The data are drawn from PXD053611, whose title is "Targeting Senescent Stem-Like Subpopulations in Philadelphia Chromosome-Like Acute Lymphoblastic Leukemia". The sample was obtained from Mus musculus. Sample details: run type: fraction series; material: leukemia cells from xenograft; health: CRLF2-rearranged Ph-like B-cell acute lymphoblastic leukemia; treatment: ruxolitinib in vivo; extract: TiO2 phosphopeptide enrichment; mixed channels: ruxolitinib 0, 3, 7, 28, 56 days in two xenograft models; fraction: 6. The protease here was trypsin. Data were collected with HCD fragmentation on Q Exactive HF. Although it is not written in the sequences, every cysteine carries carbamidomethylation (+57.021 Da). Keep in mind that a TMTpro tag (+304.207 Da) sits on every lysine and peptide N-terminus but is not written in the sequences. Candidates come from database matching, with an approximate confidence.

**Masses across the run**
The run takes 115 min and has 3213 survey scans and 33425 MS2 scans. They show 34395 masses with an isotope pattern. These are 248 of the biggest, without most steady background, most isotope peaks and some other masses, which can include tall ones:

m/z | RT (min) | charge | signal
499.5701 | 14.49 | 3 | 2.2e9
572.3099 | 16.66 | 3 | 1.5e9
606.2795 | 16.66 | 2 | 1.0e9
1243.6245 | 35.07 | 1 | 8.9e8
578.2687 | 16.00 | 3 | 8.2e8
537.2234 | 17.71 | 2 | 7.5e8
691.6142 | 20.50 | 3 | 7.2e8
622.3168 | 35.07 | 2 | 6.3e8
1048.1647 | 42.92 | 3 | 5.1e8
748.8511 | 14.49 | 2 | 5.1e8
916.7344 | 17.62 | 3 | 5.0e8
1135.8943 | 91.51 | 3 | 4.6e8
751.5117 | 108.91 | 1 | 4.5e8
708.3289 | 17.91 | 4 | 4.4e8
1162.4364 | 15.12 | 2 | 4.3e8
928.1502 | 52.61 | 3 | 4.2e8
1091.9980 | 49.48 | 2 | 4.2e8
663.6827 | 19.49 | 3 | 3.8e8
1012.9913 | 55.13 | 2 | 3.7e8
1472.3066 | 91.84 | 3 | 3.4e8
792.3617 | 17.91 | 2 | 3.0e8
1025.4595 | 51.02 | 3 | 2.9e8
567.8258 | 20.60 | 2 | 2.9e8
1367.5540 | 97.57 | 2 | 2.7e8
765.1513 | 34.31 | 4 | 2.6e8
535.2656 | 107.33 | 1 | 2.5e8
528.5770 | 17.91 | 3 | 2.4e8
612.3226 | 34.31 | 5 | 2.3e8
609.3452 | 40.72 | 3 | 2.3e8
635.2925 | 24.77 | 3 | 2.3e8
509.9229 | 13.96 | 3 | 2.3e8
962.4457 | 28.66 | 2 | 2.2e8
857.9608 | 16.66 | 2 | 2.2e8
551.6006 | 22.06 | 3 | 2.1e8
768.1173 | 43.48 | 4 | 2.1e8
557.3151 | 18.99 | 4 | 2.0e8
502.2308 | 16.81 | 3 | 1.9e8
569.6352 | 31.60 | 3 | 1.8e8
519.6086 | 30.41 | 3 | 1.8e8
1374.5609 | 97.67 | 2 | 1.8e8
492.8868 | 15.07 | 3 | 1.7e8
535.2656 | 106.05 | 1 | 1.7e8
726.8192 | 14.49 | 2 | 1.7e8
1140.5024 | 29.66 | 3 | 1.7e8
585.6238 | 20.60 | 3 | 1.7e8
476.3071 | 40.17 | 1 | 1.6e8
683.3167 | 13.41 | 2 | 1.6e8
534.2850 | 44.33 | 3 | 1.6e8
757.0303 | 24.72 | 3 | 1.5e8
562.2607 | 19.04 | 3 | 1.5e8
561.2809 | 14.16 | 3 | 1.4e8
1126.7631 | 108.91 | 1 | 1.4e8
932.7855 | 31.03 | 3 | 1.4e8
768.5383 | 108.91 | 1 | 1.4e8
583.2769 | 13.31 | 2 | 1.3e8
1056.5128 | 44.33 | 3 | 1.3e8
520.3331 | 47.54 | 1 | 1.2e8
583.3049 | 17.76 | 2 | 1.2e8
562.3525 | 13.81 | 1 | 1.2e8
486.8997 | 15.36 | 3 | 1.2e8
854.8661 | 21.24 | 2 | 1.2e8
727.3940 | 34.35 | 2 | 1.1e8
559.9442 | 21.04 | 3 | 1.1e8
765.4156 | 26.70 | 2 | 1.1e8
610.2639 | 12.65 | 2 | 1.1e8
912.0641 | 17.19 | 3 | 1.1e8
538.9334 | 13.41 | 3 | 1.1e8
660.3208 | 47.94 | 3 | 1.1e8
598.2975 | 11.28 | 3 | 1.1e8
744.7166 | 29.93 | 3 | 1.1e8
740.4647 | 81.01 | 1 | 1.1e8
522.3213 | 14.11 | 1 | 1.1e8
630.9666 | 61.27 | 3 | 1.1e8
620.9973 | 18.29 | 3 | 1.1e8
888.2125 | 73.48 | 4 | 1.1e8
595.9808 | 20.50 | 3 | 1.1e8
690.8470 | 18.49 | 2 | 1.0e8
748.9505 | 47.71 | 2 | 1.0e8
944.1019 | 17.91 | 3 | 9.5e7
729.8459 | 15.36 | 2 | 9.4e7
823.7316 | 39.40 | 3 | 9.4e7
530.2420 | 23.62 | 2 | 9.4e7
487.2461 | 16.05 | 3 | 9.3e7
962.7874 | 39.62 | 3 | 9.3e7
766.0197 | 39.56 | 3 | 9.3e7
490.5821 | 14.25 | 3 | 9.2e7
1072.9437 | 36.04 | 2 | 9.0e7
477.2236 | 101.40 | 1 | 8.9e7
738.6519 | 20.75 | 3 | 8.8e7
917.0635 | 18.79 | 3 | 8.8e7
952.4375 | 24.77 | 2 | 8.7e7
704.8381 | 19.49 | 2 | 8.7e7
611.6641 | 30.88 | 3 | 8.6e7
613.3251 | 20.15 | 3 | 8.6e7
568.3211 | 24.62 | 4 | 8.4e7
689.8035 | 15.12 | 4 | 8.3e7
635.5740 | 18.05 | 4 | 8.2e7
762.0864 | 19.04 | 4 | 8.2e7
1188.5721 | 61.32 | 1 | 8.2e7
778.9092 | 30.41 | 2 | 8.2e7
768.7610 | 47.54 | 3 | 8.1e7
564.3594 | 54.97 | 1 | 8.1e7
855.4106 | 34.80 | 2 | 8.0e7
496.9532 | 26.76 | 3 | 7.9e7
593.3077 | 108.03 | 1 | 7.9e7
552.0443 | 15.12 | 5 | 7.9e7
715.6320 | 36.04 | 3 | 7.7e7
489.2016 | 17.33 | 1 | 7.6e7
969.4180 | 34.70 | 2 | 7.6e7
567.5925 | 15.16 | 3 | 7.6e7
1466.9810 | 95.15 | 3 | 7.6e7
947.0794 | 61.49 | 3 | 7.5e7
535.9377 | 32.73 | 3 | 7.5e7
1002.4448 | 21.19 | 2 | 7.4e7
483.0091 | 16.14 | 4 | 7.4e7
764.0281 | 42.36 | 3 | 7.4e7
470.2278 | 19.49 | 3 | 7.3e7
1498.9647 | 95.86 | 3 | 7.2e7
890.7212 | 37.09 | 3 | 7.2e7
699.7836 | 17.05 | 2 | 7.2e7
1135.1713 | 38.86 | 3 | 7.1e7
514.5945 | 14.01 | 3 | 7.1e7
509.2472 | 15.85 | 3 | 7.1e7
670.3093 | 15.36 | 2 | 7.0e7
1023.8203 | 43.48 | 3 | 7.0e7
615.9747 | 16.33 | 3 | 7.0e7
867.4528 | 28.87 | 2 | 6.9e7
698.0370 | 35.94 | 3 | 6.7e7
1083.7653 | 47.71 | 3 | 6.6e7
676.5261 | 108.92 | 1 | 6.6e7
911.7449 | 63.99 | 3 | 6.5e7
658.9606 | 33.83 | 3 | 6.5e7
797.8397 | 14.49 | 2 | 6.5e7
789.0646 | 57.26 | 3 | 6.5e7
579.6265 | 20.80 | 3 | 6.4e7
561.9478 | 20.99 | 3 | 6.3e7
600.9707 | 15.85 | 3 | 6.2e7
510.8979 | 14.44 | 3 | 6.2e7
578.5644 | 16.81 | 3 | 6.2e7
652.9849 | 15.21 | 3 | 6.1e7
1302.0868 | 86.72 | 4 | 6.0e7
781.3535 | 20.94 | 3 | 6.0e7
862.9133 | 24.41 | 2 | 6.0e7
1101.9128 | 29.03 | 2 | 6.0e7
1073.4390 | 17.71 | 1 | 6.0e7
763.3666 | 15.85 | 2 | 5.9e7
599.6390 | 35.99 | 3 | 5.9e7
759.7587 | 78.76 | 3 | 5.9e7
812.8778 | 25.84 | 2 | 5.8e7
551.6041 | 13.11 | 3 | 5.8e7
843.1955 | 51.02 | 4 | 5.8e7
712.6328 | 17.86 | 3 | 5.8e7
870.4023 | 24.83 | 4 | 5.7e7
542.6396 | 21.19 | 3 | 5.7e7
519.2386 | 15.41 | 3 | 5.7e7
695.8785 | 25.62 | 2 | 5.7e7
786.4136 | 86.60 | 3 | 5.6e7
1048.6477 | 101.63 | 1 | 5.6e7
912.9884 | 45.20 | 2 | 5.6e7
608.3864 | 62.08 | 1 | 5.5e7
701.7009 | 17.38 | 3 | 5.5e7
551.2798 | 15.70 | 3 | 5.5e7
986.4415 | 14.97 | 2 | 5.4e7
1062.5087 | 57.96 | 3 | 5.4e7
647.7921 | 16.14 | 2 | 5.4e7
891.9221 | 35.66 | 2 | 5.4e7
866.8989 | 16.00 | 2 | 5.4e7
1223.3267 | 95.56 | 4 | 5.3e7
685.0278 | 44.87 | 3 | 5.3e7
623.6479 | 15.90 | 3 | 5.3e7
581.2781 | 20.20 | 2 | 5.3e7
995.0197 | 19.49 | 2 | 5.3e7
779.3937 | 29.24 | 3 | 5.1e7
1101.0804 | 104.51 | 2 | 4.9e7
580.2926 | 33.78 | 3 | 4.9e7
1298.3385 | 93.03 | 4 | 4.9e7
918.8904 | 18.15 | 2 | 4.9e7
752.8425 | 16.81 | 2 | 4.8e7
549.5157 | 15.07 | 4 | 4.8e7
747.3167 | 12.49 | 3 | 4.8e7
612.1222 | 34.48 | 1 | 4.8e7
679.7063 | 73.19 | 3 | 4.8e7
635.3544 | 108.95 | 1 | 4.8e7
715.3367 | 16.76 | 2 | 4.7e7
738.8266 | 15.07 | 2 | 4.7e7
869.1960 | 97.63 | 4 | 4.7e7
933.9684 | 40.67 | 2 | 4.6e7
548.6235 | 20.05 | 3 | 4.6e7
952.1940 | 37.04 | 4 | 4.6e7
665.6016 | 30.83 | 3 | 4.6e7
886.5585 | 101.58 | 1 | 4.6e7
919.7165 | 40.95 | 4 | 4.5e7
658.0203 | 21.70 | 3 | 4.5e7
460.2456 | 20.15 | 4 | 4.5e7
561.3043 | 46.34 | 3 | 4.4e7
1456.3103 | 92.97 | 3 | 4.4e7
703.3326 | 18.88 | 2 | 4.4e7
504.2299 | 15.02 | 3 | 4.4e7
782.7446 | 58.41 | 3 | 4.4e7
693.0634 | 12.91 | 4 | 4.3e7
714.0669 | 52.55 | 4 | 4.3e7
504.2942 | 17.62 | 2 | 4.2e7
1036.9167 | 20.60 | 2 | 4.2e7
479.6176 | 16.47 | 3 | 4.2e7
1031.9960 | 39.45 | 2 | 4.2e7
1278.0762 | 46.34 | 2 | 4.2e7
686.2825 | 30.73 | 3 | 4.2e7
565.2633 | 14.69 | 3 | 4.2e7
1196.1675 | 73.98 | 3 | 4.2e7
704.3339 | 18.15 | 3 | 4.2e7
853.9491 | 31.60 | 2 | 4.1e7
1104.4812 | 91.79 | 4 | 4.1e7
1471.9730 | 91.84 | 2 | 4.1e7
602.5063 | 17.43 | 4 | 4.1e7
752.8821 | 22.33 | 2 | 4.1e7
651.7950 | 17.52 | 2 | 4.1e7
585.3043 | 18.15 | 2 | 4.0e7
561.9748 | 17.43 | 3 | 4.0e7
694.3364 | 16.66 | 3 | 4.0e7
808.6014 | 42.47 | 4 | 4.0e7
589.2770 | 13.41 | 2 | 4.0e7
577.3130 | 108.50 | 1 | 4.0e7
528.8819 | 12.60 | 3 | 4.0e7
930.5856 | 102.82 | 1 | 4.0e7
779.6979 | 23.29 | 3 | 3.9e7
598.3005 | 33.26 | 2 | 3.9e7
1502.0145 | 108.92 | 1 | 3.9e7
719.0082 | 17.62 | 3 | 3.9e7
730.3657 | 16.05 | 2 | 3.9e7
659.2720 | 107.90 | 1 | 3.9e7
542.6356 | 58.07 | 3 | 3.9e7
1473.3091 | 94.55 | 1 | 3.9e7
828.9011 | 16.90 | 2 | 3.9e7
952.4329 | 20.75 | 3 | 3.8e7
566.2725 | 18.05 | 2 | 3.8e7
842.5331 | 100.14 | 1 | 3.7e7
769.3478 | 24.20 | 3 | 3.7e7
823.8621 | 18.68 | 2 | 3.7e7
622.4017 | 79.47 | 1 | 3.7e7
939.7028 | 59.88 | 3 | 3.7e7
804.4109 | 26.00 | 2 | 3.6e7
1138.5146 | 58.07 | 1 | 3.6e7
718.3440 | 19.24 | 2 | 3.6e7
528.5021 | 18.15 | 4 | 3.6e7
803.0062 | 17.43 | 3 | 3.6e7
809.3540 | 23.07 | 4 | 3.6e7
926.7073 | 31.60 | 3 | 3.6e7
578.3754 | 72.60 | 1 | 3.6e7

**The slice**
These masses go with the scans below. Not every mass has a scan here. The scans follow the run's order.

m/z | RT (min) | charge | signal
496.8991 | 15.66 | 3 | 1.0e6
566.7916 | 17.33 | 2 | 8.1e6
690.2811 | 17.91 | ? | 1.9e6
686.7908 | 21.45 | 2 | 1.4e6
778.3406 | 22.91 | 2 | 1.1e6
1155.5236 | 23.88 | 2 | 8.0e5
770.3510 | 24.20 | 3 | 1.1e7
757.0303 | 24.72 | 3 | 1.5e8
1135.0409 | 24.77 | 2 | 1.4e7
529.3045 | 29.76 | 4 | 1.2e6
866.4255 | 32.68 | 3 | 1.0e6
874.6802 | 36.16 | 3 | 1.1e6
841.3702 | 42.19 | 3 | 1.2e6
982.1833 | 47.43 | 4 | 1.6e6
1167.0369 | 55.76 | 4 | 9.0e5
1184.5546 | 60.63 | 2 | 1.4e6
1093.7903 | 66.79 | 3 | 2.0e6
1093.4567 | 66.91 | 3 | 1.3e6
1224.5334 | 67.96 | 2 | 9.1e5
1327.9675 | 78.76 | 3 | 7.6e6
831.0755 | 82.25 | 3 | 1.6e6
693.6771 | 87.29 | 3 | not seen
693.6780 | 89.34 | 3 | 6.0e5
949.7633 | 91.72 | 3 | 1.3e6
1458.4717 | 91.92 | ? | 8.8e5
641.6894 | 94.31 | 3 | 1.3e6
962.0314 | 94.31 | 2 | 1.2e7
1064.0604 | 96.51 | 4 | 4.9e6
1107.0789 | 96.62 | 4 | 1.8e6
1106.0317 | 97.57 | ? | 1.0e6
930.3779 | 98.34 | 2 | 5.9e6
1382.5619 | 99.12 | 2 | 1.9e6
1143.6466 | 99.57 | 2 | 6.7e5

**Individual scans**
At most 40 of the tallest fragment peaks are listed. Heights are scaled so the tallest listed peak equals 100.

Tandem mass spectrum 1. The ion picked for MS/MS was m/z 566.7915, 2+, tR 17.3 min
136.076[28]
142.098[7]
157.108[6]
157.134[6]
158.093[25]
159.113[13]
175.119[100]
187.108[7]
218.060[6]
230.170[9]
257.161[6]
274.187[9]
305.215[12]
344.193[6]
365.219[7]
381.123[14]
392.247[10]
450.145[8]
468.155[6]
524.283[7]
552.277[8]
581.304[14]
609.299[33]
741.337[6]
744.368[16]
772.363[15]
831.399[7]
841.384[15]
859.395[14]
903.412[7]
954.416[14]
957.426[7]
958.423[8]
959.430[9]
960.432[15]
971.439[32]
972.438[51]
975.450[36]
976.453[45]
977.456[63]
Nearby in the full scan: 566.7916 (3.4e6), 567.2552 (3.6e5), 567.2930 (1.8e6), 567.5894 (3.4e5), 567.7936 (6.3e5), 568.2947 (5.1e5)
Possible sequences: {"SCGYSVR": "99%"}
Peak labels:
imm(Y) 136.08
y1-H2O 157.11
y1-NH3 158.09
internal SV-CO 159.11
y1 175.12
internal SV 187.11
internal CG 218.06
y2-NH3 257.16
y2 274.19
cleaved tag 305.22
y3-NH3 344.19
internal CGY 381.12
b1 392.25
internal CGYS 468.16
y4 524.28
b2 552.28
y5 581.30
b3 609.30
y6 741.34
a4 744.37
b4 772.36
a5 831.40
b5-H2O 841.38
b5 859.40

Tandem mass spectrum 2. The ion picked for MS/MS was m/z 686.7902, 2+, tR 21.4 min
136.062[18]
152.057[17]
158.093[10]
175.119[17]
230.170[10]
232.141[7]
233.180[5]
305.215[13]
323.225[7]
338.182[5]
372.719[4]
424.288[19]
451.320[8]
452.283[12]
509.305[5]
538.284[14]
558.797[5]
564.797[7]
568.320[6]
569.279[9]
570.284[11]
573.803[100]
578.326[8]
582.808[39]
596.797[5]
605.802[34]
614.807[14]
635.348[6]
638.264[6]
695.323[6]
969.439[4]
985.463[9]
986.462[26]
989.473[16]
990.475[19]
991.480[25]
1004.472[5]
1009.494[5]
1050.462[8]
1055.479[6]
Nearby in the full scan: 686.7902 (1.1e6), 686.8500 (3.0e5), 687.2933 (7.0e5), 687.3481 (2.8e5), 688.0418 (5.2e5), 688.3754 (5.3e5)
Possible sequences: {"FGS[+79.9663]GM[+15.9949]NM[+15.9949]GR": "99%"}
Peak labels:
y1-NH3 158.09
y1 175.12
y2 232.14
cleaved tag 305.22
a1 424.29
b1 452.28
b2 509.31
b3-H3PO4 578.33
b4-H3PO4 635.35

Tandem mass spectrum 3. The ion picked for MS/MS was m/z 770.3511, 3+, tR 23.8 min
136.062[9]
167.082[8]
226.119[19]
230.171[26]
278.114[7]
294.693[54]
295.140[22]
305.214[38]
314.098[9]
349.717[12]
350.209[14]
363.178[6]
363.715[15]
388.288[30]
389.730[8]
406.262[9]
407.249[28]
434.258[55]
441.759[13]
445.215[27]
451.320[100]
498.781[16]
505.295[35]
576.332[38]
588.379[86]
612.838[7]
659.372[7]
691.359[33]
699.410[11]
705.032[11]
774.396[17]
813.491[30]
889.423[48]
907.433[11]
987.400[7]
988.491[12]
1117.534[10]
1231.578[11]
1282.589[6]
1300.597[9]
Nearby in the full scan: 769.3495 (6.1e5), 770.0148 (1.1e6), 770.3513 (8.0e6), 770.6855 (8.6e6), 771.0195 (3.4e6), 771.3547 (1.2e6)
Possible sequences: {"EAADT[+79.9663]DVENS[+79.9663]PQHK": "99%"}
Peak labels:
internal PQ 226.12
y2++ 294.69
cleaved tag 305.21
y3-NH3++ 350.21
internal PQH 363.18
a1 406.26
y4++ 407.25
b1 434.26
y5-H3PO4++ 441.76
y1 451.32
y6-H3PO4++ 498.78
b2 505.30
b3 576.33
y2 588.38
y8-H3PO4++ 612.84
b4 691.36
y3-NH3 699.41
b5-H3PO4 774.40
y4 813.49
b6-H3PO4 889.42
b6 987.40
b7-H3PO4 988.49
b8-H3PO4 1117.53
b9-H3PO4 1231.58

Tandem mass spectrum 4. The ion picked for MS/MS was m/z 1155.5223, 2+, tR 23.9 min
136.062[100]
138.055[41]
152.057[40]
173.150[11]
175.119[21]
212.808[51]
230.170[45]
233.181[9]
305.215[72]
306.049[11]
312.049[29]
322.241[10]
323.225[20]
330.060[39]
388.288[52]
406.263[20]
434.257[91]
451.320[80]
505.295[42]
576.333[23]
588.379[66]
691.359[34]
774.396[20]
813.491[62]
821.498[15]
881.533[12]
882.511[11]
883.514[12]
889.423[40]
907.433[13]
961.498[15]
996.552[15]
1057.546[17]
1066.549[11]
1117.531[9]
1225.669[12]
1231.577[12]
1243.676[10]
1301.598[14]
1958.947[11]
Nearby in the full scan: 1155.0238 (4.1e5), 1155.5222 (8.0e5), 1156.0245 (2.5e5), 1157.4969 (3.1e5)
Possible sequences: {"EAADT[+79.9663]DVENS[+79.9663]PQHK with an M+1 precursor": "99%"}
Peak labels:
cleaved tag 305.22
a1 406.26
b1 434.26
y1 451.32
b2 505.30
b3 576.33
y2 588.38
b4 691.36
b5-H3PO4 774.40
y4 813.49
y5-H3PO4 882.51
y5-H3PO4 iso1 883.51
b6-H3PO4 889.42
y6-H3PO4 996.55
b8-H3PO4 1117.53
b9-H3PO4 1231.58

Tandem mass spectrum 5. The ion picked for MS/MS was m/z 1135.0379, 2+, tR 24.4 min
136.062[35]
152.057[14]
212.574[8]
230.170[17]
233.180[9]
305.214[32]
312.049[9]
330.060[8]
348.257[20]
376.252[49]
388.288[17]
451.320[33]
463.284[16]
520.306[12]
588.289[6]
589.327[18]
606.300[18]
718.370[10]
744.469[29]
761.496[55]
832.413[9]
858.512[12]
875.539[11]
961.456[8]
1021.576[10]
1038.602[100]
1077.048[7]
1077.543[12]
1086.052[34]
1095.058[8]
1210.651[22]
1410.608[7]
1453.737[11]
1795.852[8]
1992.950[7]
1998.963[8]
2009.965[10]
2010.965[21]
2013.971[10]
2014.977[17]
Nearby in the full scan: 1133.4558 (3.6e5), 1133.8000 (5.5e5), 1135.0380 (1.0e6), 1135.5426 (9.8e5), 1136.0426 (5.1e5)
Possible sequences: {"ASGS[+79.9663]ENEGDYNPGRK": "99%"}
Peak labels:
cleaved tag 305.21
a1 348.26
b1 376.25
y1 451.32
b2 463.28
b3 520.31
b4-H3PO4 589.33
b5-H3PO4 718.37
y4-NH3 744.47
y4 761.50
b6-H3PO4 832.41
y5-NH3 858.51
y5 875.54
b7-H3PO4 961.46
y6-NH3 1021.58
y6 1038.60
parent-H3PO4++ 1086.05
y8 1210.65
b11-H3PO4 1410.61
y10 1453.74
y14-H3PO4 1795.85

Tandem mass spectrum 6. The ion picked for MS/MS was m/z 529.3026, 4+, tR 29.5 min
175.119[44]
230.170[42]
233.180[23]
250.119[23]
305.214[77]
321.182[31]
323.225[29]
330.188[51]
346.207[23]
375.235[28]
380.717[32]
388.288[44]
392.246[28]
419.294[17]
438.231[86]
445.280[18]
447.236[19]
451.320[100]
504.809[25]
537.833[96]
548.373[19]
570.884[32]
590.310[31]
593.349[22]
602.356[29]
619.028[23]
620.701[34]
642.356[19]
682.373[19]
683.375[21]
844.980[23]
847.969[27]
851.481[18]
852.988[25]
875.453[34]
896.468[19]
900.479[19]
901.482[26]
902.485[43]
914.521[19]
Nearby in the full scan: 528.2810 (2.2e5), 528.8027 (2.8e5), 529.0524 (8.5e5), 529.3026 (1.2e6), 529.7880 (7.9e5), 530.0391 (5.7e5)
Possible sequences: {"RTES[+79.9663]DSGLKK with an M+1 precursor": "80%", "something else": "20%"}
Peak labels:
cleaved tag 305.21
b3++ 346.21
b4-H3PO4++ 380.72
b5-H3PO4++ 438.23
y1 451.32
y5++ 570.88
b5-H3PO4 875.45

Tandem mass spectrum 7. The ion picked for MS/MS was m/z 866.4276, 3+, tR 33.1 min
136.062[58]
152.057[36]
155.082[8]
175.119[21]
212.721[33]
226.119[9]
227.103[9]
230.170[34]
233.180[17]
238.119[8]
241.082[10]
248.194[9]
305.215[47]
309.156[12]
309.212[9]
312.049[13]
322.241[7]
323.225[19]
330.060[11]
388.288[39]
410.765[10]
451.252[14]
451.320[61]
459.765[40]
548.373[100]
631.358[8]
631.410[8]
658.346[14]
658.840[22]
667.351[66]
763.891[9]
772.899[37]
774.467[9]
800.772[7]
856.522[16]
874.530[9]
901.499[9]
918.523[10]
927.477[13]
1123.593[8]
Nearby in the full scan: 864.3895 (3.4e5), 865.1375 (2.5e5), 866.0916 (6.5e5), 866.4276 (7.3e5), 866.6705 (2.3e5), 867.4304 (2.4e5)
Possible sequences: {"RRWDQTADQT[+79.9663]PGAT[+79.9663]PK with an M+1 precursor": "85%", "something else": "15%"}
Peak labels:
internal PG 155.08
internal PGA 226.12
cleaved tag 305.22
b2++ 309.21
b4-NH3++ 451.25
y1 451.32
b4++ 459.77
y2 548.37
y3-H3PO4 631.41
b8-H2O++ 658.35
b8-NH3++ 658.84
b8++ 667.35
b10-H3PO4++ 772.90
y6-H3PO4 856.52
b4-NH3 901.50
b4 918.52

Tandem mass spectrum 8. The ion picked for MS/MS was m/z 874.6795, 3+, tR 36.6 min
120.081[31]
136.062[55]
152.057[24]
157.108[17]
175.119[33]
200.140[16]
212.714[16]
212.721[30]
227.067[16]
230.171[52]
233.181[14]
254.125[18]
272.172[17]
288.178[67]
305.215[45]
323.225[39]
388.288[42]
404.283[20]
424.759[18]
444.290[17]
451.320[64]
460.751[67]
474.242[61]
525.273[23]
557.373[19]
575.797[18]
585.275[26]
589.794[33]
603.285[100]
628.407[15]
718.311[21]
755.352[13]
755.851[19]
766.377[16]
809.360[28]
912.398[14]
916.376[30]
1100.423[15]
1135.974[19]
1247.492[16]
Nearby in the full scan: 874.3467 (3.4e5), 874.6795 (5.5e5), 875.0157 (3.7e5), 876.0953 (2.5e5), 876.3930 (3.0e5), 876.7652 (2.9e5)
Possible sequences: {"RIACDEEFS[+79.9663]DS[+79.9663]EDEGEGGR": "90%"}
Peak labels:
imm(F) 120.08
y1-H2O 157.11
y1 175.12
cleaved tag 305.22
b3++ 323.23
b5++ 460.75
b6++ 525.27
b2-NH3 557.37
b7++ 589.79
b3-NH3 628.41
b10-H3PO4++ 755.35
b10-H3PO4++ iso1 755.85

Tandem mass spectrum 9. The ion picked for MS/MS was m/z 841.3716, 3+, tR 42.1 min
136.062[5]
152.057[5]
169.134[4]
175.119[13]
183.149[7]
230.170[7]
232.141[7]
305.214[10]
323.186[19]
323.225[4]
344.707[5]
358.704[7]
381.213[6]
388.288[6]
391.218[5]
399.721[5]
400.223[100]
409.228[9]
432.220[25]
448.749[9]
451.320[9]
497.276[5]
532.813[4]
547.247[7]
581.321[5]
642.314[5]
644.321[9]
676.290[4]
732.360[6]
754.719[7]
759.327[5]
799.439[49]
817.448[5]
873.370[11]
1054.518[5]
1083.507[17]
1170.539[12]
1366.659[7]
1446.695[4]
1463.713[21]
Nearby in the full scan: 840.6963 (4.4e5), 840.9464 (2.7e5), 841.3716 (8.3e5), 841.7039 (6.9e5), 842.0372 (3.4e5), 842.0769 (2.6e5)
Possible sequences: {"S[+79.9663]RDATPPVS[+79.9663]PINM[+15.9949]EDQER": "90%"}
Peak labels:
y1 175.12
cleaved tag 305.21
b3-H3PO4++ 323.19
b4-H3PO4++ 358.70
b5-H3PO4++ 409.23
y3 432.22
y4 547.25
y5 676.29
y6-CH4SO 759.33
b5-H3PO4 817.45
y7-CH4SO 873.37
y9-CH4SO 1083.51

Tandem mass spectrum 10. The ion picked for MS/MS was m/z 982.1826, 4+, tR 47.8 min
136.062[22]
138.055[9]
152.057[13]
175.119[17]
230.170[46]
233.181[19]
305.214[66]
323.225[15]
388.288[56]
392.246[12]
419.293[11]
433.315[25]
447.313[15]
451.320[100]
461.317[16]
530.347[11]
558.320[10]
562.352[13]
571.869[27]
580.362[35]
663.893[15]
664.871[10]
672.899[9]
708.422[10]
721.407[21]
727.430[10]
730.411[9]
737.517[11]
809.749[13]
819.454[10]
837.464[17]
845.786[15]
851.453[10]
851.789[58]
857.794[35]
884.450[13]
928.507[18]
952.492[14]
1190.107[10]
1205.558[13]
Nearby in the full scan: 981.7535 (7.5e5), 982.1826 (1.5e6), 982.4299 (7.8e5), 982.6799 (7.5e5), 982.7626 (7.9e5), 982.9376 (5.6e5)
Possible sequences: {"KGFEEEHKDS[+79.9663]DDDS[+79.9663]S[+79.9663]DDEQEK": "80%", "something else": "20%"}
Peak labels:
cleaved tag 305.21
y1 451.32
y2-H2O 562.35
y2 580.36
b6++ 664.87
y3 708.42
b1 737.52
y4-H2O 819.45
y4 837.46
y5 952.49

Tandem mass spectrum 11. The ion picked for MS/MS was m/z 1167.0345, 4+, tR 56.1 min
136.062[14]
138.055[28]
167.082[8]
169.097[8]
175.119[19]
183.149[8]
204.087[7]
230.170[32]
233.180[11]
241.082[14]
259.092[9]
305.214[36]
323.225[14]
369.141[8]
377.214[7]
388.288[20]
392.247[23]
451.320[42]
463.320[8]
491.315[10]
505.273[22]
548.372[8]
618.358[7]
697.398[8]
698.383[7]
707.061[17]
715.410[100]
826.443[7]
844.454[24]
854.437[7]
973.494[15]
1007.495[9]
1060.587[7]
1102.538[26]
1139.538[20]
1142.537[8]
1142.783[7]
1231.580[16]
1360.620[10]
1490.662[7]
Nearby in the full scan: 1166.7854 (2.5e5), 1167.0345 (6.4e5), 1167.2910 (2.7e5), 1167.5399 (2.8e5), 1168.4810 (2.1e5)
Possible sequences: {"SVSETSEDKKDEES[+79.9663]DEEEEEEEEEEPLGATTR with an M+1 precursor": "50%", "SVS[+79.9663]ETSEDKKDEESDEEEEEEEEEEPLGATTR with an M+1 precursor": "25%", "SVSET[+79.9663]SEDKKDEESDEEEEEEEEEEPLGATTR with an M+1 precursor": "5%", "SVSETS[+79.9663]EDKKDEESDEEEEEEEEEEPLGATTR with an M+1 precursor": "5%"}
The site of the modification is ambiguous.
Peak labels for the first candidate:
y1 175.12
internal EE-H2O 241.08
internal EE 259.09
cleaved tag 305.21
y3 377.21
b1 392.25
a2 463.32
b2 491.32
y5 505.27
y6 618.36
y7-H2O 697.40
y7-NH3 698.38
b11+++ 707.06
y7 715.41
y8-H2O 826.44
y8 844.45
y9 973.49
y10 1102.54
b8 1139.54
y11 1231.58
y12 1360.62

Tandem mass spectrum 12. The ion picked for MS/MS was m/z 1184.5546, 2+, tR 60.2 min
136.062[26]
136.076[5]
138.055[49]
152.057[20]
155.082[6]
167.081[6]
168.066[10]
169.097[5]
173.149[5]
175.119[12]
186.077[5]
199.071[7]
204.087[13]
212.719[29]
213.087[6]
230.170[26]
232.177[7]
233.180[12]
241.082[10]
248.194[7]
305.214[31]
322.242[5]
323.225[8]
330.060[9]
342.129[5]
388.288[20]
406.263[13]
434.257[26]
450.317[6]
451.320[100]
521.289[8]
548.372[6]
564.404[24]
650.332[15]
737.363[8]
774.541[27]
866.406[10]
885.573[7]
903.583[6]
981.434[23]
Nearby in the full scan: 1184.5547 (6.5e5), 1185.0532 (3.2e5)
Possible sequences: {"ESESEDSS[+79.9663]DDEPLIK": "55%", "ESESEDS[+79.9663]SDDEPLIK": "45%"}
The site of the modification is ambiguous.
Peak labels for the first candidate:
cleaved tag 305.21
internal DEP 342.13
a1 406.26
b1 434.26
y1 451.32
b2 521.29
y2 564.40
b3 650.33
b4 737.36
y4 774.54
b5 866.41
y5-H2O 885.57
y5 903.58
b6 981.43

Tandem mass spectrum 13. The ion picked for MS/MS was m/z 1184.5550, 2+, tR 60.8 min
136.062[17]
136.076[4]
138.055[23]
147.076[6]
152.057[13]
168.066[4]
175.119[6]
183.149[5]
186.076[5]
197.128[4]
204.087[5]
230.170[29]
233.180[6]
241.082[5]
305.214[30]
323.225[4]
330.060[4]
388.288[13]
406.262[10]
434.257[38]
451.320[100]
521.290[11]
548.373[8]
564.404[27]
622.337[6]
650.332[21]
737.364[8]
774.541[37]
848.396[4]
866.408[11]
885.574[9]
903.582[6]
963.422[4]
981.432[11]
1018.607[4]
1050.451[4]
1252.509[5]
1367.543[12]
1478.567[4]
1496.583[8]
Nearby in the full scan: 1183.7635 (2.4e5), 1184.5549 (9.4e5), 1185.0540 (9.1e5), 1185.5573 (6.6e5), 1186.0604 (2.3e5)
Possible sequences: {"ESESEDS[+79.9663]SDDEPLIK": "75%", "ESESEDSS[+79.9663]DDEPLIK": "25%"}
The site of the modification is ambiguous.
Peak labels for the first candidate:
cleaved tag 305.21
a1 406.26
b1 434.26
y1 451.32
b2 521.29
y2 564.40
a3 622.34
b3 650.33
b4 737.36
y4 774.54
b5-H2O 848.40
b5 866.41
y5-H2O 885.57
y5 903.58
b6-H2O 963.42
b6 981.43
y6 1018.61
b7-H3PO4 1050.45
b9-H3PO4 1252.51
b10-H3PO4 1367.54
b11-H3PO4 1496.58

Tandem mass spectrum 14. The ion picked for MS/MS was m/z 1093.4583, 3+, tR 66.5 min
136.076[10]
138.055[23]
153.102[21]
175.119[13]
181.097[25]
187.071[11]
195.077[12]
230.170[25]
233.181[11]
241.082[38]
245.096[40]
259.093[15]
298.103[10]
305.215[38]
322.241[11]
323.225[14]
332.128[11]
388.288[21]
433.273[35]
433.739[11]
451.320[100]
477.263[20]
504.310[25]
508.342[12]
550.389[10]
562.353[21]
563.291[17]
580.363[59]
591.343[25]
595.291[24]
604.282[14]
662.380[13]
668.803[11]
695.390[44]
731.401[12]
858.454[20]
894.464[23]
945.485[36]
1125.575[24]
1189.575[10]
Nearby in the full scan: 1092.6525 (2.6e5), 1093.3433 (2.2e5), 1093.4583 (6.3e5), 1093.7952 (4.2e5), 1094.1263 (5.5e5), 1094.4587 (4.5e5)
Possible sequences: {"QASAS[+79.9663]YDS[+79.9663]EEEEEGLPM[+15.9949]SYDEK": "85%", "QASAS[+79.9663]Y[+79.9663]DSEEEEEGLPM[+15.9949]SYDEK": "5%", "QASASY[+79.9663]DS[+79.9663]EEEEEGLPM[+15.9949]SYDEK": "5%"}
The site of the modification is ambiguous.
Peak labels for the first candidate:
imm(Y) 136.08
internal EG 187.07
internal EE-H2O 241.08
internal PM[+15.9949] 245.10
internal EE 259.09
cleaved tag 305.22
internal PM[+15.9949]S 332.13
b1 433.27
y1 451.32
b2 504.31
y2-H2O 562.35
y7-CH4SO++ 563.29
y2 580.36
b3 591.34
y7++ 595.29
b4 662.38
y3 695.39
b5-H3PO4 731.40
y4 858.45
b6-H3PO4 894.46
y5 945.49
y7-CH4SO 1125.58
y7 1189.58

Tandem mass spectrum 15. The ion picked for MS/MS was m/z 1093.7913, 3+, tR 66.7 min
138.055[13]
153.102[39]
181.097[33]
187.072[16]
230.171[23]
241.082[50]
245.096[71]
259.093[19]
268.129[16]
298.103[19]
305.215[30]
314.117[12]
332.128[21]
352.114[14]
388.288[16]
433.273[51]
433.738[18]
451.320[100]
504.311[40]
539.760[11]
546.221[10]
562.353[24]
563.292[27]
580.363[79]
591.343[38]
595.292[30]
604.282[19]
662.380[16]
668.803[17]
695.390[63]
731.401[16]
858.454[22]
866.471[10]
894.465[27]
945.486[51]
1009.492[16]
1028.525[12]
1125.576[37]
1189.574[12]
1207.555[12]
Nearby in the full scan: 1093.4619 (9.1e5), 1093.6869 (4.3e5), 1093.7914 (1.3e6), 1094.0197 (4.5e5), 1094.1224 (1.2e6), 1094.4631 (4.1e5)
Possible sequences: {"QASAS[+79.9663]YDS[+79.9663]EEEEEGLPM[+15.9949]SYDEK with an M+1 precursor": "95%"}
Peak labels:
internal EG 187.07
internal EE-H2O 241.08
internal PM[+15.9949] 245.10
internal EE 259.09
cleaved tag 305.22
internal PM[+15.9949]S-H2O 314.12
internal PM[+15.9949]S 332.13
b1 433.27
y1 451.32
b2 504.31
y2-H2O 562.35
y7-CH4SO++ 563.29
y2 580.36
b3 591.34
y7++ 595.29
b4 662.38
y3 695.39
b5-H3PO4 731.40
y4 858.45
b6-H3PO4 894.47
y5 945.49
b7-H3PO4 1009.49
y6-CH4SO 1028.53
y7-CH4SO 1125.58
y7 1189.57

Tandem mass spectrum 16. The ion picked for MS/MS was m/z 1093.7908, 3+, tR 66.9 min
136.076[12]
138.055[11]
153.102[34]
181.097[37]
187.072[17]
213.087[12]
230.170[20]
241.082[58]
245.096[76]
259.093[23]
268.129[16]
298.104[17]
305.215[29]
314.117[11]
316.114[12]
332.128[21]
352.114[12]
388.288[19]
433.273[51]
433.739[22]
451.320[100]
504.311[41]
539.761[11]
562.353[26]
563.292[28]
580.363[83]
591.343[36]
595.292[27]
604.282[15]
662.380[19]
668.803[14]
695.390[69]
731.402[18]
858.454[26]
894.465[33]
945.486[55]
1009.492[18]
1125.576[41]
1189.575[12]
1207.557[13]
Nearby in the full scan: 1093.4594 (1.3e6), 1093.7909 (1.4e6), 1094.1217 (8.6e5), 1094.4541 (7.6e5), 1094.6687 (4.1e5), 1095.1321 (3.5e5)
Possible sequences: {"QASAS[+79.9663]YDS[+79.9663]EEEEEGLPM[+15.9949]SYDEK with an M+1 precursor": "95%"}
Peak labels:
imm(Y) 136.08
internal EG 187.07
internal EE-H2O 241.08
internal PM[+15.9949] 245.10
internal EE 259.09
internal EEG-H2O 298.10
cleaved tag 305.22
internal PM[+15.9949]S-H2O 314.12
internal EEG 316.11
internal PM[+15.9949]S 332.13
b1 433.27
y1 451.32
b2 504.31
y2-H2O 562.35
y7-CH4SO++ 563.29
y2 580.36
b3 591.34
y7++ 595.29
b4 662.38
y3 695.39
b5-H3PO4 731.40
y4 858.45
b6-H3PO4 894.47
y5 945.49
b7-H3PO4 1009.49
y7-CH4SO 1125.58
y7 1189.58

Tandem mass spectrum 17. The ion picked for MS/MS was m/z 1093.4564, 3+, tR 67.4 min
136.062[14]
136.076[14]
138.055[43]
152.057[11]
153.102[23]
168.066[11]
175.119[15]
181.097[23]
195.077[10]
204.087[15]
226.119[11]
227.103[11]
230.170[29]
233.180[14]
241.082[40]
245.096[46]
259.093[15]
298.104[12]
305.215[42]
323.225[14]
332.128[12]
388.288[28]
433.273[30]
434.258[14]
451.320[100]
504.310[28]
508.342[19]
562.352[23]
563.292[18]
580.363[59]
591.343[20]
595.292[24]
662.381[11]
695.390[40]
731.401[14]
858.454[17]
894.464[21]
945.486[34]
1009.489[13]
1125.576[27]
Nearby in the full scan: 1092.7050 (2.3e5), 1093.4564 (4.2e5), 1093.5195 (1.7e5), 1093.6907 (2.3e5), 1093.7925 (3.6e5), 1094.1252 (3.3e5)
The same precursor as scan 14. The peaks in common include scan 14's b3, b4, y1, y2, y3, y4, y5 and y7++.
Possible sequences: {"QASAS[+79.9663]YDS[+79.9663]EEEEEGLPM[+15.9949]SYDEK": "98%"}
Peak labels:
imm(Y) 136.08
internal EE-H2O 241.08
internal PM[+15.9949] 245.10
internal EE 259.09
cleaved tag 305.22
internal PM[+15.9949]S 332.13
b1 433.27
y1 451.32
b2 504.31
y2-H2O 562.35
y7-CH4SO++ 563.29
y2 580.36
b3 591.34
y7++ 595.29
b4 662.38
y3 695.39
b5-H3PO4 731.40
y4 858.45
b6-H3PO4 894.46
y5 945.49
b7-H3PO4 1009.49
y7-CH4SO 1125.58

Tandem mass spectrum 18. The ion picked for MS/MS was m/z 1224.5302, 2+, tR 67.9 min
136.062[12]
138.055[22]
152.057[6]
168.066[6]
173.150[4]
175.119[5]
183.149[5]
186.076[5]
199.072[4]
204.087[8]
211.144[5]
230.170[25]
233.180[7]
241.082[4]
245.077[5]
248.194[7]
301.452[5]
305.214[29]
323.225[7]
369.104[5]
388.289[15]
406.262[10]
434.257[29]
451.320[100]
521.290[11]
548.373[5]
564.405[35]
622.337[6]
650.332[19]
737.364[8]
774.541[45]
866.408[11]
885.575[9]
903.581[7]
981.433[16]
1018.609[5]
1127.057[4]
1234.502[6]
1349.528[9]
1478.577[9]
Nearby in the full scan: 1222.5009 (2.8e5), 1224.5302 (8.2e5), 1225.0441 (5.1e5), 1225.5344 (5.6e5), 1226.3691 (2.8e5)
Possible sequences: {"ESESEDS[+79.9663]S[+79.9663]DDEPLIK": "99%"}
Peak labels:
internal PL-CO 183.15
internal PL 211.14
internal ED 245.08
cleaved tag 305.21
a1 406.26
b1 434.26
y1 451.32
b2 521.29
y2 564.41
a3 622.34
b3 650.33
b4 737.36
y4 774.54
b5 866.41
y5-H2O 885.58
y5 903.58
b6 981.43
y6 1018.61

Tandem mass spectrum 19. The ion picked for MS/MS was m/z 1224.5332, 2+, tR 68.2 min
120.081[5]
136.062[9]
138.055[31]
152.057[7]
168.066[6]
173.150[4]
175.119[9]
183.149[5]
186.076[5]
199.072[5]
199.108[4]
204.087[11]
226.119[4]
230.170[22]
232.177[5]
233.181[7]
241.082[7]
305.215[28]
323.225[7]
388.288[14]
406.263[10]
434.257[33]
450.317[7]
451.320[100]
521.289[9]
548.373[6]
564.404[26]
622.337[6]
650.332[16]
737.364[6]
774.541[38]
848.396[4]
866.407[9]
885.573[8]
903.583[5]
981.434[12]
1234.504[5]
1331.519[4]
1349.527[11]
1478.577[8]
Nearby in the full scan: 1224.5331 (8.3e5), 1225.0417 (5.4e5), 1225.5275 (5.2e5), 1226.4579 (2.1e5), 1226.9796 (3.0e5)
Same precursor as scan 18 and at about the same time. Shared peaks include scan 18's b3, b4, b5, b6, y1, y2, y4 and y5.
Possible sequences: {"ESESEDS[+79.9663]S[+79.9663]DDEPLIK": "99%"}
Peak labels:
cleaved tag 305.22
a1 406.26
b1 434.26
y1 451.32
b2 521.29
y2 564.40
a3 622.34
b3 650.33
b4 737.36
y4 774.54
b5-H2O 848.40
b5 866.41
y5-H2O 885.57
y5 903.58
b6 981.43

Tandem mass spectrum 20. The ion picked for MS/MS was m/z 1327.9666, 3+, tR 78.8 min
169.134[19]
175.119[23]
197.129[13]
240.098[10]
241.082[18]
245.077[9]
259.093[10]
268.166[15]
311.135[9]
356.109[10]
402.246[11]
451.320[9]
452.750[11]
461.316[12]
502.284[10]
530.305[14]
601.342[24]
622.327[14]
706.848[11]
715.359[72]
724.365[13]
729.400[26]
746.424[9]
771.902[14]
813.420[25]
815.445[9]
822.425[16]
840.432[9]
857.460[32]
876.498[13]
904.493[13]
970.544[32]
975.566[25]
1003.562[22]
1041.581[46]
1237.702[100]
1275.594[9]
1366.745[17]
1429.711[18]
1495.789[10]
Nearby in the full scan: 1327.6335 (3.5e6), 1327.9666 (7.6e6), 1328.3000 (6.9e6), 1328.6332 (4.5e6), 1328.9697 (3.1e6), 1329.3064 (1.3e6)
Possible sequences: {"RGNNSAVGS[+79.9663]NADLTIEEDEEEEPVALQQAQQVR with an M+1 precursor": "99%"}
Peak labels:
internal PV-CO 169.13
y1 175.12
internal PV 197.13
internal EE-H2O 241.08
internal ED 245.08
internal EE 259.09
internal PVA 268.17
y3 402.25
b6++ 452.75
b1 461.32
b7++ 502.28
y4 530.31
y5 601.34
b10-H3PO4++ 622.33
b12-H3PO4++ 715.36
y6 729.40
b4 746.42
b13-H3PO4++ 771.90
b5-H2O 815.45
b14-H3PO4++ 822.43
y7-NH3 840.43
y7 857.46
a6 876.50
b6 904.49
y8 970.54
a7 975.57
b7 1003.56
y9 1041.58
y11 1237.70
y12 1366.75
b12-H3PO4 1429.71
y13 1495.79

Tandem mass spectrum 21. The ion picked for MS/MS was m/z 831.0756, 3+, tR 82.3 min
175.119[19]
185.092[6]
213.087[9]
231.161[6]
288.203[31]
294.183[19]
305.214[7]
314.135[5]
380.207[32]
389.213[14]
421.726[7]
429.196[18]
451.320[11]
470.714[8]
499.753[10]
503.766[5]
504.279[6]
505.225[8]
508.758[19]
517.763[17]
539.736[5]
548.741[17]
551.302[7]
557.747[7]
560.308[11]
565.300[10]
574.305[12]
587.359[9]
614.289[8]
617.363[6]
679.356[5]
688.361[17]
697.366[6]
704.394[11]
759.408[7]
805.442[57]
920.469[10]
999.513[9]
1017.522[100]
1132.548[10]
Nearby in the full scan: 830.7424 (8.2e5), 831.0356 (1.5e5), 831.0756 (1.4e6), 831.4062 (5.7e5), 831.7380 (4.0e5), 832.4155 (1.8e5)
Possible sequences: {"RGS[+79.9663]GDTSSLIDPDTSLSELR with an M+1 precursor": "99%"}
Peak labels:
y1 175.12
internal DP-CO 185.09
internal DP 213.09
b1++ 231.16
y2 288.20
b3-H3PO4++ 294.18
cleaved tag 305.21
internal PDT 314.14
b5-H3PO4++ 380.21
b5++ 429.20
b6-H2O++ 470.71
y4 504.28
b8-H3PO4++ 517.76
b8-H2O++ 557.75
b9-H3PO4++ 574.31
b3-H3PO4 587.36
b9-H2O++ 614.29
y5 617.36
b11-H3PO4++ 688.36
y6 704.39
b5-H3PO4 759.41
y7 805.44
y8 920.47
y9-H2O 999.51
y9 1017.52
y10 1132.55

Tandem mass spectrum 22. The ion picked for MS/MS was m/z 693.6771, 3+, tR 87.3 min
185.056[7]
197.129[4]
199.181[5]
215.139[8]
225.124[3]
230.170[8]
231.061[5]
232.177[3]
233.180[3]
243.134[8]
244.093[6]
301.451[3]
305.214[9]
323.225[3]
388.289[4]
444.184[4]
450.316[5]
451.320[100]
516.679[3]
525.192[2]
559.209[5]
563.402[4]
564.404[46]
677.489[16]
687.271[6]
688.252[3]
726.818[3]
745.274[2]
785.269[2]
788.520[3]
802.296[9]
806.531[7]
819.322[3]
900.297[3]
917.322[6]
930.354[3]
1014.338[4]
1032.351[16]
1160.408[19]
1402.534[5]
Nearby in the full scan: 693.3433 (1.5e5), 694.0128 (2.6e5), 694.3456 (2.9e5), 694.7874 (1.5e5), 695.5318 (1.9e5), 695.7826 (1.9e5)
Possible sequences: {"S[+79.9663]IMDNFT[+79.9663]EIIK": "90%"}
Peak labels:
internal EI-CO 215.14
internal EI-H2O 225.12
internal EI 243.13
cleaved tag 305.21
y1 451.32
y2 564.40
y3 677.49
y4-H2O 788.52
y4 806.53
b8 1402.53

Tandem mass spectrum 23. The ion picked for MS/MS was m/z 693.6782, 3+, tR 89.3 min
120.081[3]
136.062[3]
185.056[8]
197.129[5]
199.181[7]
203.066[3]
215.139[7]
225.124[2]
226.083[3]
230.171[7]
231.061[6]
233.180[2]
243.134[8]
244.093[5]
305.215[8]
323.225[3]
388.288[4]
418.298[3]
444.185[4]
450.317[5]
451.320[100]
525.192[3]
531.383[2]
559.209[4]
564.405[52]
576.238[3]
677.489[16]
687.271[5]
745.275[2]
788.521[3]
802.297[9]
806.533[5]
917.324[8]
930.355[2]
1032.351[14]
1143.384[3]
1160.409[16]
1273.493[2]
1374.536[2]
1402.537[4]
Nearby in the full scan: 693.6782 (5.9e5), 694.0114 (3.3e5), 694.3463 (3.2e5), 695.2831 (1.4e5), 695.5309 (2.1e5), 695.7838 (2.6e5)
Same precursor as scan 22, but 2 min later. Shared peaks include scan 22's b8, y1, y2, y3 and y4.
Possible sequences: {"S[+79.9663]IMDNFT[+79.9663]EIIK": "85%", "something else": "15%"}
Peak labels:
imm(F) 120.08
internal EI-CO 215.14
internal EI-H2O 225.12
internal EI 243.13
cleaved tag 305.22
y1 451.32
y2 564.41
y3 677.49
y4-H2O 788.52
y4 806.53
b7 1273.49
a8 1374.54
b8 1402.54

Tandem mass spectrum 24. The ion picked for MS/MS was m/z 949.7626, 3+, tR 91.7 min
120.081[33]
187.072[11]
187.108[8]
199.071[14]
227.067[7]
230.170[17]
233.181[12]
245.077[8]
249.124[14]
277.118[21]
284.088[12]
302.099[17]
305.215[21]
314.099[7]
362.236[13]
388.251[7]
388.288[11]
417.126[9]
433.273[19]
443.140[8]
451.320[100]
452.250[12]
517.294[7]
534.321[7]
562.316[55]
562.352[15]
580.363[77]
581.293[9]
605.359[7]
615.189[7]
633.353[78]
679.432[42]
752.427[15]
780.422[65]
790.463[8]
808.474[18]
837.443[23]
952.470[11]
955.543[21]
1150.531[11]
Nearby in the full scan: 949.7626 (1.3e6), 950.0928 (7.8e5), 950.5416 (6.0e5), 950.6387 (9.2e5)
Possible sequences: {"QTES[+79.9663]NPAMSNSDEESNGTMK with an M+2 precursor": "35%", "something else": "65%"}
Peak labels:
cleaved tag 305.22
b1 433.27
y1 451.32
b2-NH3 517.29
b2 534.32
y5-NH3 837.44

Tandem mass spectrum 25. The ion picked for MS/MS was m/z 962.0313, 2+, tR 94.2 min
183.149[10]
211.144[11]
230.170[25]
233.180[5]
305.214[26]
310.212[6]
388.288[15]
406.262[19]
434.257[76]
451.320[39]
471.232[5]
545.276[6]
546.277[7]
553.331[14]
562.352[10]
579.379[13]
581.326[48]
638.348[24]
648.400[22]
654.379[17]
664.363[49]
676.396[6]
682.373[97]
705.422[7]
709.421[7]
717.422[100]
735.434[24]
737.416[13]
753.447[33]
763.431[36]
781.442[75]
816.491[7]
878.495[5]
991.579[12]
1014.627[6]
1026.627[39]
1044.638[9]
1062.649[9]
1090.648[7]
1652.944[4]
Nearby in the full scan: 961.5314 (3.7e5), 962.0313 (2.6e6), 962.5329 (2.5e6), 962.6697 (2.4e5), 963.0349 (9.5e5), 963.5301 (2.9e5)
Possible sequences: {"EFTVPIVSS[+79.9663]QK": "90%", "EFTVPIVS[+79.9663]SQK": "10%"}
The site of the modification is ambiguous.
Peak labels for the first candidate:
internal PI-CO 183.15
internal PI 211.14
cleaved tag 305.21
internal VPI 310.21
a1 406.26
b1 434.26
y1 451.32
a2 553.33
y2-NH3 562.35
y2 579.38
b2 581.33
y3-H3PO4 648.40
a3 654.38
b3-H2O 664.36
b3 682.37
y4-H3PO4 735.43
a4 753.45
b4-H2O 763.43
b4 781.44
b5 878.50
b6 991.58
y7-H3PO4 1044.64
a7 1062.65
b7 1090.65

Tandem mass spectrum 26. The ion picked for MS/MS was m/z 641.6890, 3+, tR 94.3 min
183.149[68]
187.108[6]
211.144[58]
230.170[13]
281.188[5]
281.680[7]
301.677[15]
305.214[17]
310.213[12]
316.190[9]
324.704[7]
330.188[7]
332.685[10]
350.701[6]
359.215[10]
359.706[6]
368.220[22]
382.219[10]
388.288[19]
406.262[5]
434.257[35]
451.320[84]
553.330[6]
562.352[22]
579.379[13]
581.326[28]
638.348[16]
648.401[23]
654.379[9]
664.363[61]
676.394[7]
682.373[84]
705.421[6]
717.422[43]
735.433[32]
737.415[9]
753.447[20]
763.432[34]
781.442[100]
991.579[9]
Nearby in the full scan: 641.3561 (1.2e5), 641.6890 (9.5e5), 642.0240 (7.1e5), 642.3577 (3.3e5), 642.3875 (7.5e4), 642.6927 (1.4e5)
Same neutral mass as scan 25, in a different charge state and at about the same time. The peaks in common include that scan's b1, b2, b3, b4, b6, y1 and y2.
Possible sequences: {"EFTVPIVSS[+79.9663]QK": "90%", "EFTVPIVS[+79.9663]SQK": "10%"}
The site of the modification is ambiguous.
Peak labels for the first candidate:
internal PI-CO 183.15
internal VS 187.11
internal PI 211.14
y2-NH3++ 281.68
cleaved tag 305.21
internal VPI 310.21
y3-H3PO4++ 324.70
y4-H3PO4++ 368.22
a1 406.26
b1 434.26
y1 451.32
a2 553.33
y2-NH3 562.35
y2 579.38
b2 581.33
y3-H3PO4 648.40
a3 654.38
b3-H2O 664.36
b3 682.37
y4-H3PO4 735.43
a4 753.45
b4-H2O 763.43
b4 781.44
b6 991.58

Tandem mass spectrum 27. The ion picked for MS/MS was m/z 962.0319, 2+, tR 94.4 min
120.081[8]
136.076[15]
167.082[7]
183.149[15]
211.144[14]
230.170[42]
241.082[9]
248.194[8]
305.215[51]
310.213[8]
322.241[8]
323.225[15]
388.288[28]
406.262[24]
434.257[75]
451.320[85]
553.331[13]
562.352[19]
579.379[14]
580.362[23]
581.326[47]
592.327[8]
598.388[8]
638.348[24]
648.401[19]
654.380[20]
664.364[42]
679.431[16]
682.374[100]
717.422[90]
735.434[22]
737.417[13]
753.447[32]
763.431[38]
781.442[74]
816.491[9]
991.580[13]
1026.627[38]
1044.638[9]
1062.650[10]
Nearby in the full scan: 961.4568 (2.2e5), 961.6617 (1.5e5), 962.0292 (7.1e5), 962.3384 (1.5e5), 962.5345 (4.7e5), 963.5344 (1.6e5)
Same precursor as scan 25 and at about the same time. Shared peaks include scan 25's b1, b2, b3, b4, b6, y1 and y2.
Possible sequences: {"EFTVPIVSS[+79.9663]QK": "80%", "EFTVPIVS[+79.9663]SQK": "15%"}
The site of the modification is ambiguous.
Peak labels for the first candidate:
imm(F) 120.08
internal PI-CO 183.15
internal PI 211.14
cleaved tag 305.22
internal VPI 310.21
a1 406.26
b1 434.26
y1 451.32
a2 553.33
y2-NH3 562.35
y2 579.38
b2 581.33
y3-H3PO4 648.40
a3 654.38
b3-H2O 664.36
b3 682.37
y4-H3PO4 735.43
a4 753.45
b4-H2O 763.43
b4 781.44
b6 991.58
y7-H3PO4 1044.64

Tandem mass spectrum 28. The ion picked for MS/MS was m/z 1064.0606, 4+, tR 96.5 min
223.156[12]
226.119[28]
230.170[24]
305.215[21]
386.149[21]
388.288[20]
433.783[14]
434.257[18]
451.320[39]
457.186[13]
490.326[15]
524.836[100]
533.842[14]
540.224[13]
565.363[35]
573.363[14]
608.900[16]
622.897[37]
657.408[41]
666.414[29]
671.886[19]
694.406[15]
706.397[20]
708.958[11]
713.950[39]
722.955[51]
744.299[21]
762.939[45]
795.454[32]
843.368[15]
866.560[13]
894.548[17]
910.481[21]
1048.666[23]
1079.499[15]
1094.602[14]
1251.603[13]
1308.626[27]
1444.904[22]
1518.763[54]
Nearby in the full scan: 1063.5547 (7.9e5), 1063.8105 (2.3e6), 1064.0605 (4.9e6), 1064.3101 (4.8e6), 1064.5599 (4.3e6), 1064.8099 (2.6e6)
Possible sequences: {"EKIS[+79.9663]PVSLPQCATGEVVHIPIGPEDDTENK with an M+1 precursor": "99%"}
Peak labels:
internal PQ 226.12
cleaved tag 305.22
internal PQC 386.15
b2++ 433.78
b1 434.26
y1 451.32
internal PQCA 457.19
b3++ 490.33
b4-H3PO4++ 524.84
y2 565.36
b5-H3PO4++ 573.36
b6-H3PO4++ 622.90
b7-H3PO4++ 666.41
b6++ 671.89
y3 694.41
b7-H2O++ 706.40
b8-H3PO4++ 722.96
b8-H2O++ 762.94
y4 795.45
b2 866.56
y5 910.48
b4-H3PO4 1048.67
b15-H3PO4++ 1094.60
y8 1251.60
y9 1308.63
b8-H3PO4 1444.90
y11 1518.76

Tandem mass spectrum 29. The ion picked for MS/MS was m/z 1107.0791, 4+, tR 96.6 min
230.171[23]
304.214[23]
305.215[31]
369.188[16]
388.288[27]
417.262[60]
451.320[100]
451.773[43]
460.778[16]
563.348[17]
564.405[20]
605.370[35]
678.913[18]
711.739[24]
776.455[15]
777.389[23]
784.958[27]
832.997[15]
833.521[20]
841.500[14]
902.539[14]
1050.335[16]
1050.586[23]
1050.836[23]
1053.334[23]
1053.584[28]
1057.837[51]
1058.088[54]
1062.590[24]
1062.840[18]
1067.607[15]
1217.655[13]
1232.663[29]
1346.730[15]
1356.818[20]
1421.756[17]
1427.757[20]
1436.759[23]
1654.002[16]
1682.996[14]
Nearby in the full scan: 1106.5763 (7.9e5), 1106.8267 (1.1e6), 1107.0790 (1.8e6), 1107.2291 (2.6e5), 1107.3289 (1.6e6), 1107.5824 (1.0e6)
Possible sequences: {"GSRPPLILQSQSLPCSS[+79.9663]PRDVPPDILLDS[+79.9663]PERK with an M+2 precursor": "70%", "GSRPPLILQSQSLPCS[+79.9663]SPRDVPPDILLDS[+79.9663]PERK with an M+2 precursor": "15%", "something else": "15%"}
The site of the modification is ambiguous.
Peak labels for the first candidate:
y2++ 304.21
cleaved tag 305.22
internal PRD 369.19
y4++ 417.26
y1 451.32
y5-H3PO4++ 451.77
b3 605.37
y9-H3PO4++ 678.91
b12++ 784.96
y4 833.52
b13++ 841.50
y5-H3PO4 902.54
y9-H3PO4 1356.82

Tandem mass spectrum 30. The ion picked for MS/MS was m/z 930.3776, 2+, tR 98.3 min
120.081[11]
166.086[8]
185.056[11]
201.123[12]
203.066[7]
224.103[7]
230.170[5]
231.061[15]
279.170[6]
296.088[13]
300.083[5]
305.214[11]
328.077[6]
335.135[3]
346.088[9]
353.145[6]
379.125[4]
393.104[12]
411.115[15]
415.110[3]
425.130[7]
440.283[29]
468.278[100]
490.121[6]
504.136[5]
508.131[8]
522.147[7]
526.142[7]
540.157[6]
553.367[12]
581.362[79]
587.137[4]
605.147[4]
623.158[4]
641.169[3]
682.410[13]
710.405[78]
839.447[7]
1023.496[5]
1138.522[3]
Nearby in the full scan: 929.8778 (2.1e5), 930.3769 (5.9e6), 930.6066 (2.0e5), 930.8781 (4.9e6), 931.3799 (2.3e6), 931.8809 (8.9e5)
Possible sequences: {"YLEES[+79.9663]DDDDDLF": "99%"}
Peak labels:
imm(F) 120.08
y1 166.09
internal DD-CO 203.07
internal DD 231.06
y2 279.17
cleaved tag 305.21
internal DDD 346.09
a1 440.28
b1 468.28
a2 553.37
b2 581.36
a3 682.41
b3 710.41
b4 839.45
b6-H3PO4 1023.50
b7-H3PO4 1138.52

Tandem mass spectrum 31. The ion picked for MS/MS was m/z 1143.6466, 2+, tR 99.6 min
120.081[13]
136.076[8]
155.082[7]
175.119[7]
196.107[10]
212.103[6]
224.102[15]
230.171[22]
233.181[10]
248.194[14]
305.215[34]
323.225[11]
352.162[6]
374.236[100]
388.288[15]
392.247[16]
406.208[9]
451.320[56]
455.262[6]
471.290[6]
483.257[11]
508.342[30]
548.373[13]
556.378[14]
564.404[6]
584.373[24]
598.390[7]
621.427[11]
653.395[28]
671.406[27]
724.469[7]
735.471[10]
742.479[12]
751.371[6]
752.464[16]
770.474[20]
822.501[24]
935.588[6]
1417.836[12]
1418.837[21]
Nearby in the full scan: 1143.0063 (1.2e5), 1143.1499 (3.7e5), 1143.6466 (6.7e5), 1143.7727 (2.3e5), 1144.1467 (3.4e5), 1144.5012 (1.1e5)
Possible sequences: {"S[+79.9663]PISVPGGSALISNLGK with an M+1 precursor": "99%"}
Peak labels:
internal PGG 212.10
cleaved tag 305.22
y1 451.32
b2-H3PO4 471.29
internal PGGSAL 483.26
y2 508.34
b3-H3PO4 584.37
y3 621.43
b4-H3PO4 671.41
y4 735.47
b4-H2O 751.37
b5-H3PO4 770.47
y5 822.50
y6 935.59
y12 1417.84
y12 iso1 1418.84

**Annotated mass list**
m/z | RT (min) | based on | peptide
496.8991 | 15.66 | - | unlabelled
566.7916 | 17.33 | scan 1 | SCGYSVR
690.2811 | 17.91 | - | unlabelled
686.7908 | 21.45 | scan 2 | FGS[+79.9663]GM[+15.9949]NM[+15.9949]GR
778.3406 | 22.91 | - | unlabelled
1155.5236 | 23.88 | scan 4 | EAADT[+79.9663]DVENS[+79.9663]PQHK with an M+1 precursor
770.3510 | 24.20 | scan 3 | EAADT[+79.9663]DVENS[+79.9663]PQHK
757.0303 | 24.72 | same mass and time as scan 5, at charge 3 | ASGS[+79.9663]ENEGDYNPGRK
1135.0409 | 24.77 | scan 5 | ASGS[+79.9663]ENEGDYNPGRK
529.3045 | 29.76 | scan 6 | RTES[+79.9663]DSGLKK with an M+1 precursor (uncertain)
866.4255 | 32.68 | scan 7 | RRWDQTADQT[+79.9663]PGAT[+79.9663]PK with an M+1 precursor
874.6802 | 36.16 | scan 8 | RIACDEEFS[+79.9663]DS[+79.9663]EDEGEGGR
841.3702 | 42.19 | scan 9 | S[+79.9663]RDATPPVS[+79.9663]PINM[+15.9949]EDQER
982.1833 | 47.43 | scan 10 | KGFEEEHKDS[+79.9663]DDDS[+79.9663]S[+79.9663]DDEQEK (uncertain)
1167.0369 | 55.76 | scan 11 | SVSETSEDKKDEES[+79.9663]DEEEEEEEEEEPLGATTR with an M+1 precursor (site uncertain)
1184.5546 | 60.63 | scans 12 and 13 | ESESEDS[+79.9663]SDDEPLIK (site uncertain)
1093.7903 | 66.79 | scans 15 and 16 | QASAS[+79.9663]YDS[+79.9663]EEEEEGLPM[+15.9949]SYDEK with an M+1 precursor
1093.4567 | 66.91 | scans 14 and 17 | QASAS[+79.9663]YDS[+79.9663]EEEEEGLPM[+15.9949]SYDEK
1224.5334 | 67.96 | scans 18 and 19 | ESESEDS[+79.9663]S[+79.9663]DDEPLIK
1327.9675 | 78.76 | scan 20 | RGNNSAVGS[+79.9663]NADLTIEEDEEEEPVALQQAQQVR with an M+1 precursor
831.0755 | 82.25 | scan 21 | RGS[+79.9663]GDTSSLIDPDTSLSELR with an M+1 precursor
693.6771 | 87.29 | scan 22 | S[+79.9663]IMDNFT[+79.9663]EIIK
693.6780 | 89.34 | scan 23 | S[+79.9663]IMDNFT[+79.9663]EIIK
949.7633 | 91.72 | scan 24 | QTES[+79.9663]NPAMSNSDEESNGTMK with an M+2 precursor (only a guess)
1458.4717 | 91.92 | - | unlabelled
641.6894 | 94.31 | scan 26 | EFTVPIVSS[+79.9663]QK (site uncertain)
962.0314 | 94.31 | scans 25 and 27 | EFTVPIVSS[+79.9663]QK (site uncertain)
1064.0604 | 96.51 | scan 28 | EKIS[+79.9663]PVSLPQCATGEVVHIPIGPEDDTENK with an M+1 precursor
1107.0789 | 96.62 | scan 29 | GSRPPLILQSQSLPCSS[+79.9663]PRDVPPDILLDS[+79.9663]PERK with an M+2 precursor (site uncertain)
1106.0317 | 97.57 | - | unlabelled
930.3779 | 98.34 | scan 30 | YLEES[+79.9663]DDDDDLF
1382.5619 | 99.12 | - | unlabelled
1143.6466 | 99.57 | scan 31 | S[+79.9663]PISVPGGSALISNLGK with an M+1 precursor